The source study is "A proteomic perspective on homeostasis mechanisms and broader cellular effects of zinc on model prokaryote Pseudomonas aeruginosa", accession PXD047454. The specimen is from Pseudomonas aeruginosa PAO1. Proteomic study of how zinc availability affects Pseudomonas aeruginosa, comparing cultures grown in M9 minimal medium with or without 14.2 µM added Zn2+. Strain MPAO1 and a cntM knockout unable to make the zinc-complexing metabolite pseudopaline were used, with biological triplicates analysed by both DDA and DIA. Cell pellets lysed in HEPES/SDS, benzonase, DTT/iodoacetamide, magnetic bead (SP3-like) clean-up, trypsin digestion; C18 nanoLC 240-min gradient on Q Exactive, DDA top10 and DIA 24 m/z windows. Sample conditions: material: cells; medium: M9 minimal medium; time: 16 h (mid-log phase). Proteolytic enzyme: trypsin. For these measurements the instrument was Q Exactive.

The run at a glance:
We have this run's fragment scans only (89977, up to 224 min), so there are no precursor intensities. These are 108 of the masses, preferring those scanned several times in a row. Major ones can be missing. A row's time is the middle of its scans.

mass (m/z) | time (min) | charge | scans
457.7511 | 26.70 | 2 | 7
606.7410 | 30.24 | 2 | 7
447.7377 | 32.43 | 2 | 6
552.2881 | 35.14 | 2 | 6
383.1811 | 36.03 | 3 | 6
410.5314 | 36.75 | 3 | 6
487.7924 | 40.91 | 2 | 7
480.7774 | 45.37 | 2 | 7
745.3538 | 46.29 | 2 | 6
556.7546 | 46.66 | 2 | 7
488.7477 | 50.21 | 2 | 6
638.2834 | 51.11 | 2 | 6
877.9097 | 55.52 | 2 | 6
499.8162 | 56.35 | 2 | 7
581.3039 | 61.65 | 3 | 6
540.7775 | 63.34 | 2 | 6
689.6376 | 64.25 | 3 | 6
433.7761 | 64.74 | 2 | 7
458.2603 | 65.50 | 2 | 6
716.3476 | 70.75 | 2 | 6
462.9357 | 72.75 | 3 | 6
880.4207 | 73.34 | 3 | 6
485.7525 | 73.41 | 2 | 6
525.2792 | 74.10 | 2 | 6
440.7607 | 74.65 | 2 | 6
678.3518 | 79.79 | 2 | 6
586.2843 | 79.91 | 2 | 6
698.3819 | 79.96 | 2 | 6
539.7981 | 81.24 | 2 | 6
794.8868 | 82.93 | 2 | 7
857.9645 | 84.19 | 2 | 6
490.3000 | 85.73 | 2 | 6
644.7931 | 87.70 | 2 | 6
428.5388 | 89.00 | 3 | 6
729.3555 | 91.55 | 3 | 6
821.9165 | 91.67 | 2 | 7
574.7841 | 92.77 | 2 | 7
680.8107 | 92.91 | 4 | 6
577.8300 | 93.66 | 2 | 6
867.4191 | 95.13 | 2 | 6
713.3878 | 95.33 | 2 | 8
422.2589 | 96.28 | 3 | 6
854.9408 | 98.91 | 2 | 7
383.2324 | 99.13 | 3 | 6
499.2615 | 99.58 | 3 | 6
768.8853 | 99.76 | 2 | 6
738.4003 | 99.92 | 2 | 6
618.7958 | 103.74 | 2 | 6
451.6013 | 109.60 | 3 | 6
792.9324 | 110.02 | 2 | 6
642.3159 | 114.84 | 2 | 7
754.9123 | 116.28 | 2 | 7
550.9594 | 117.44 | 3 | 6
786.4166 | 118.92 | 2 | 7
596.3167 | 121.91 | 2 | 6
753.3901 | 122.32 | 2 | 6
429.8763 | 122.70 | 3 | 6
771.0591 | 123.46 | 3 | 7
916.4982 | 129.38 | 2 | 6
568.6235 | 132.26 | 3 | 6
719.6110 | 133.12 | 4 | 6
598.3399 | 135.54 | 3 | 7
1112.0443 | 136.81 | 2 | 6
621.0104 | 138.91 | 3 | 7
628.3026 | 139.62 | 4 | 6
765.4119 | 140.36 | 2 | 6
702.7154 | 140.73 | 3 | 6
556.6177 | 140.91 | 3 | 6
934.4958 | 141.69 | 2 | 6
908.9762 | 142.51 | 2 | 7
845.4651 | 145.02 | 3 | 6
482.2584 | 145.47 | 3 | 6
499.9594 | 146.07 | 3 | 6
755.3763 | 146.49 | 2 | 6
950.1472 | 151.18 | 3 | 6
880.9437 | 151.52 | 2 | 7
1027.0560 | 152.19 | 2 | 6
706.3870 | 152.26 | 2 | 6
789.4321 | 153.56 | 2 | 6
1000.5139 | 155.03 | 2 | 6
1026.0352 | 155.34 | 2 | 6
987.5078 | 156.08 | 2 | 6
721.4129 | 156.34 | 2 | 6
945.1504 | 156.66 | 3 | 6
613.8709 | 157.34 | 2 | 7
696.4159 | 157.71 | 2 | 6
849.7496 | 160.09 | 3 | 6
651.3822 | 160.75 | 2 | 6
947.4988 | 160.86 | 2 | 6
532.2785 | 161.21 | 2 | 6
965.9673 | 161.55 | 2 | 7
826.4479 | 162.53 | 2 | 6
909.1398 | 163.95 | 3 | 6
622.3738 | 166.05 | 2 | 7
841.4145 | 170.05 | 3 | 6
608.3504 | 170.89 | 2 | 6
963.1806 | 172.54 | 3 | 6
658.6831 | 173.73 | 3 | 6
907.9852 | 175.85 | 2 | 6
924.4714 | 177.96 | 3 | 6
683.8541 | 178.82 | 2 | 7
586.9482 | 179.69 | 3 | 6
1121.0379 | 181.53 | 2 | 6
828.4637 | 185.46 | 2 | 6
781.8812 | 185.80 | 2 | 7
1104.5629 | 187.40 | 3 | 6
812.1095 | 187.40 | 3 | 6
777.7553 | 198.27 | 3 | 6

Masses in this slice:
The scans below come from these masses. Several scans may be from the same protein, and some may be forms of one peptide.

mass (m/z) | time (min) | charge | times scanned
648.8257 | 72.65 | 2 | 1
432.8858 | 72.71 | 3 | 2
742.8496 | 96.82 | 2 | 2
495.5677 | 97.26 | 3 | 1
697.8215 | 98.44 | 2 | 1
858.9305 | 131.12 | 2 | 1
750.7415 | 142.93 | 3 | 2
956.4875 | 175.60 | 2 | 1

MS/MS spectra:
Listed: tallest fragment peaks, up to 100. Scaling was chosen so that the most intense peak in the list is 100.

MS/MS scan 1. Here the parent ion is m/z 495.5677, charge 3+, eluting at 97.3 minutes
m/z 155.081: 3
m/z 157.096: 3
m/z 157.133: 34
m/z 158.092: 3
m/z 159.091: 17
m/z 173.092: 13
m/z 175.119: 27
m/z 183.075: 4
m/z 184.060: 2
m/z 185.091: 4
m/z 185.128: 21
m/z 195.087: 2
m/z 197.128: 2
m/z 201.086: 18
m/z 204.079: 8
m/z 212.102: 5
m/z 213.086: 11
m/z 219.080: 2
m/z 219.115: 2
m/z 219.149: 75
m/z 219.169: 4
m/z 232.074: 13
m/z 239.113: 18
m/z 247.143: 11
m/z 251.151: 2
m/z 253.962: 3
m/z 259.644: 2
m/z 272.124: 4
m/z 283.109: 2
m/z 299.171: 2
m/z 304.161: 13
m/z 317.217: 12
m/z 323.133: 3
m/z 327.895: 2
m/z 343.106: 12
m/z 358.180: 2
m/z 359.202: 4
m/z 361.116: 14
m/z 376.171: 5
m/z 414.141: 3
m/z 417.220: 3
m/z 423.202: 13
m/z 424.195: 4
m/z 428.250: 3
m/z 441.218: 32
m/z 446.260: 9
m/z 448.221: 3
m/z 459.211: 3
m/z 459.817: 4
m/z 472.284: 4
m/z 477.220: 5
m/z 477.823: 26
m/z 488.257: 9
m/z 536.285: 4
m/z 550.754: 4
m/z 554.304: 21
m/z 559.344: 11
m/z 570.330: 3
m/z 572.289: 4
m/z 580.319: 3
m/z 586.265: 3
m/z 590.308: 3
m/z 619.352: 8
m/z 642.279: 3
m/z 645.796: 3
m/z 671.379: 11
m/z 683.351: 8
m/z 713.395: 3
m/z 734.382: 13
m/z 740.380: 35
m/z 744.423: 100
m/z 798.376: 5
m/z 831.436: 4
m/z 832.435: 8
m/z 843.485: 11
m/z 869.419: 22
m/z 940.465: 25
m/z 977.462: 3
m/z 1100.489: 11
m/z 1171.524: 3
Peak annotations: {"y5": 740.380, "a2": 157.133, "y3": 441.218, "y1": 175.119, "y7": 940.465, "y6": 869.419, "y4": 554.304, "b2": 185.128, "imm. W": 159.091, "int(EAC(+57.02))": 361.116, "y3-18": 423.202, "y2": 304.161, "int(EAC(+57.02)-18)": 343.106, "y8": 1100.489, "int(AEA)": 272.124, "y3-17": 424.195, "y4-18": 536.285, "y8^2": 550.754, "y9": 1171.524, "y10-17^2": 642.279, "y1-17": 158.092, "y9^2": 586.265}
Candidate: LAEAC(+57.02)AEWLHER (almost certain, 99%)
Source protein: Methionine synthase (metH, Q9I2Q2)
Likely interfering peptide: FVGQLEGLK (2+, m/z 495.78): b2 247.143, y3 317.217, y4 446.260, y5 559.344, y7 744.423, y8 843.485

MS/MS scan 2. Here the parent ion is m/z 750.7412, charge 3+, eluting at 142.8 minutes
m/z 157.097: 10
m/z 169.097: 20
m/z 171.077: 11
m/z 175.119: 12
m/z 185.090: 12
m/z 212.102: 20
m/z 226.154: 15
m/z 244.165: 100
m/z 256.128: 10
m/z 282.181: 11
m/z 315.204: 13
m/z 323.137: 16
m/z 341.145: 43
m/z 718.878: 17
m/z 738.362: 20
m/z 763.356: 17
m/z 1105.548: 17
Peak annotations: {"y2": 244.165, "b3": 341.145, "int(AP)": 169.097, "a2": 212.102, "b3-18": 323.137, "y2-18": 226.154, "y3": 315.204}
Candidate: (-17.03)-QQTIKPDGKPNLSLADFVAPK (about even, 60%)
Source protein: Methionine synthase (metH, Q9I2Q2), if the peptide is right

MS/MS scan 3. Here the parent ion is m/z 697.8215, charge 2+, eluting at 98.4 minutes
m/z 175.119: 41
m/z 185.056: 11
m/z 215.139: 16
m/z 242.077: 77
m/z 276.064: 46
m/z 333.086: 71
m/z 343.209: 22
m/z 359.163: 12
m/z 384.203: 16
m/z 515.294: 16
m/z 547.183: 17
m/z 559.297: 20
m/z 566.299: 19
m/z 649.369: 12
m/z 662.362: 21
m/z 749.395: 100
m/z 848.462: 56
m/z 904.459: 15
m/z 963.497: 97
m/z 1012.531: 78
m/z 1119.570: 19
Peak annotations: {"y7": 749.395, "y9": 963.497, "b3": 333.086, "y8": 848.462, "b2": 276.064, "y1": 175.119, "y3": 343.209, "y6": 662.362, "y11": 1119.570, "b5": 547.183, "y5": 515.294}
Candidate: DC(+57.02)GVDVSFTAPAR (almost certain, 99%)
Source protein: Short-chain fatty acid transporter (PA2002, Q9I2A7)

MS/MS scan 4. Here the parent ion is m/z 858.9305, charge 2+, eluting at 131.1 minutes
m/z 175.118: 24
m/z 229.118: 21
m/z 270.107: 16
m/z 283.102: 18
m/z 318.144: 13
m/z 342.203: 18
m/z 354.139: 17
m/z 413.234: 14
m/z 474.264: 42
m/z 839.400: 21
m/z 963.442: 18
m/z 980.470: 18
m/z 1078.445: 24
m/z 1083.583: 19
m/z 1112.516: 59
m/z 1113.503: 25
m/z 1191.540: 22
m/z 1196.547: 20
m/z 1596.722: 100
Peak annotations: {"y1": 175.118, "y9": 1078.445, "y10": 1191.540, "b2": 229.118, "y8": 963.442, "b3": 342.203, "b4": 413.234}
Candidate: VEIALLDQGDSC(+57.02)QIR (almost certain, 99%)
Source protein: histidine kinase (parS, Q9I2U4)

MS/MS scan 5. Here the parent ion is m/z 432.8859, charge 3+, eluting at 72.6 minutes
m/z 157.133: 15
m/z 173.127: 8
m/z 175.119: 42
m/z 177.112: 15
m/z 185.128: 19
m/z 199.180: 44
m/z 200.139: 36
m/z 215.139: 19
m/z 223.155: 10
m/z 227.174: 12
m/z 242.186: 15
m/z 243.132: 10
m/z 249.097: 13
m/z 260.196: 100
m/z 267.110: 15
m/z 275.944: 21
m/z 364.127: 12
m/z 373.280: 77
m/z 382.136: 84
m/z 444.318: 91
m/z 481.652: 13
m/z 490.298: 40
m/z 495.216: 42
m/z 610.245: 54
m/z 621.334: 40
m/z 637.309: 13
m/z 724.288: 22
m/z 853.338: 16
Peak annotations: {"y2": 260.196, "y4": 444.318, "b3": 382.136, "y3": 373.280, "b5": 610.245, "int(LI-28)": 199.180, "b4": 495.216, "b6": 724.288, "int(AL)": 185.128, "b7": 853.338, "y2-18": 242.186, "int(AL-28)": 157.133, "int(EH)": 267.110, "int(EH-18)": 249.097, "int(LI)": 227.174, "b3-18": 364.127}
Candidate: DEHLDNEALIK (almost certain, 99%)
Source protein: Methionine synthase (metH, Q9I2Q2)

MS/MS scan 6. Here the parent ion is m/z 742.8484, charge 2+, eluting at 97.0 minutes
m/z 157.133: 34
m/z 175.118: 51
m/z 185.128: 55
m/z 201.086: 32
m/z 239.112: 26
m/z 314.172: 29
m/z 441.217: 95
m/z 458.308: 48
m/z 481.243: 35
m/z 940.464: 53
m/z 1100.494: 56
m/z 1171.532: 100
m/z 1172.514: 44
Same neutral mass as scan 1, at another charge and at about the same time. The peaks in common include that scan's b2, y1, y3, y7, y8 and y9.
Peak annotations: {"y9": 1171.532, "y3": 441.217, "y8": 1100.494, "b2": 185.128, "y7": 940.464, "y1": 175.118, "a2": 157.133, "int(AE)": 201.086, "b3": 314.172}
Candidate: LAEAC(+57.02)AEWLHER (almost certain, 99%)
Source protein: Methionine synthase (metH, Q9I2Q2)

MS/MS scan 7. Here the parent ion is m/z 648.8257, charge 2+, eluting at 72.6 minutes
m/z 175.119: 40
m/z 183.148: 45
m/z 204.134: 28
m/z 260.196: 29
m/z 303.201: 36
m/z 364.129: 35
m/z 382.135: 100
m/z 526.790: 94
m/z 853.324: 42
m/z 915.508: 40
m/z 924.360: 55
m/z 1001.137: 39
The same neutral mass as scan 5, in a different charge state and at about the same time. Recurring here: that scan's b3, b7 and y2.
Peak annotations: {"b3": 382.135, "y9^2": 526.790, "b8": 924.360, "b7": 853.324, "y8": 915.508, "b3-18": 364.129, "y2": 260.196}
Candidate: DEHLDNEALIK (almost certain, 99%)
Source protein: Methionine synthase (metH, Q9I2Q2)

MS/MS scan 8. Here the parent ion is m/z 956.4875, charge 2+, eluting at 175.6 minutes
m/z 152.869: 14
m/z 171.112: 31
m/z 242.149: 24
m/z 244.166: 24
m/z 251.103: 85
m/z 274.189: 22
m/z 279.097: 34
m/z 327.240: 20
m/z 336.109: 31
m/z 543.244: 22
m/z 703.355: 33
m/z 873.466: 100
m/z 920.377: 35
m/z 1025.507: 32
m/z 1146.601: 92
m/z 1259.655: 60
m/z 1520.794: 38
Peak annotations: {"y9": 873.466, "y12": 1146.601, "a2": 251.103, "y16": 1520.794, "b2": 279.097, "y7": 703.355, "int(IG)": 171.112, "int(AGI)": 242.149}
Candidate: DYIGGFITTAGIGAEEVAK (highly likely, 90%)
Source protein: Methionine synthase (metH, Q9I2Q2)

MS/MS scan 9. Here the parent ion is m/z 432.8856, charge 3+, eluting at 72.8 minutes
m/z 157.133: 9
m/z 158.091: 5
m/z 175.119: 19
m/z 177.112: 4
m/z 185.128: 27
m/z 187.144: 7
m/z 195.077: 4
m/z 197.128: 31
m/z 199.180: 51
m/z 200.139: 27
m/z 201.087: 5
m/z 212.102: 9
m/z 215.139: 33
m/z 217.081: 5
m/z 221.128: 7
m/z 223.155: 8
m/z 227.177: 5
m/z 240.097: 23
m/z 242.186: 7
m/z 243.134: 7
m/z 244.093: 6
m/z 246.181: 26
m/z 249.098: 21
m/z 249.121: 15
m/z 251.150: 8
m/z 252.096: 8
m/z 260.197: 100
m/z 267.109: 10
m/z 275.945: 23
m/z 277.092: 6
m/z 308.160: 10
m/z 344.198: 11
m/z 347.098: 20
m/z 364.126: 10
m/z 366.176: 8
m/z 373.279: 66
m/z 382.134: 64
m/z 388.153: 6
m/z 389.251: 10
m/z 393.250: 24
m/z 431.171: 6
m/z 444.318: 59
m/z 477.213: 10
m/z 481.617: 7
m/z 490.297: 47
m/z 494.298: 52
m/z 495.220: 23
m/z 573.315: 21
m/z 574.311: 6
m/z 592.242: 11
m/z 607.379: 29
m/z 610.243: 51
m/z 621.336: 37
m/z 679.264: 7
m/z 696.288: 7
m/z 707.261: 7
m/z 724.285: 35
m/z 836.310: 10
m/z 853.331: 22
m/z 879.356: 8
The same precursor as scan 5 and at about the same time. The peaks in common include scan 5's b3, b4, b5, b6, b7, y2, y3 and y4.
Peak annotations: {"y2": 260.197, "y3": 373.279, "b3": 382.134, "y4": 444.318, "b5": 610.243, "b6": 724.285, "b4": 495.220, "b7": 853.331, "b5-18": 592.242, "b3-18": 364.126, "b4-18": 477.213, "b7-17": 836.310, "int(HLD)": 366.176, "b6-17": 707.261, "y2-18": 242.186, "y3^2": 187.144, "a2": 217.081}
Candidate: DEHLDNEALIK (almost certain, 99%)
Source protein: Methionine synthase (metH, Q9I2Q2)

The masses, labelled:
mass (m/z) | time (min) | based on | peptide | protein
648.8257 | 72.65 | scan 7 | DEHLDNEALIK | metH
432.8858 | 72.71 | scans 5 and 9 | DEHLDNEALIK | metH
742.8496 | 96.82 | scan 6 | LAEAC(+57.02)AEWLHER | metH
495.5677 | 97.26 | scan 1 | LAEAC(+57.02)AEWLHER | metH
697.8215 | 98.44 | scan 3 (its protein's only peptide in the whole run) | DC(+57.02)GVDVSFTAPAR | Short-chain fatty acid transporter (Q9I2A7) (rests on one peptide)
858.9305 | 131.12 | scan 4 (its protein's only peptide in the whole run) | VEIALLDQGDSC(+57.02)QIR | parS (rests on one peptide)
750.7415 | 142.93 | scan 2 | (-17.03)-QQTIKPDGKPNLSLADFVAPK (uncertain) | metH, if the peptide is right
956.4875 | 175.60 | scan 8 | DYIGGFITTAGIGAEEVAK | metH

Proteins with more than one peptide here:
- Scans 1, 5, 6, 7, 8 and 9: 3 peptides of Methionine synthase (metH, Q9I2Q2). These scans cover residues 1064-1082, 1103-1114 and 1125-1135 of its 1234 residues. Scan 2 may belong here too.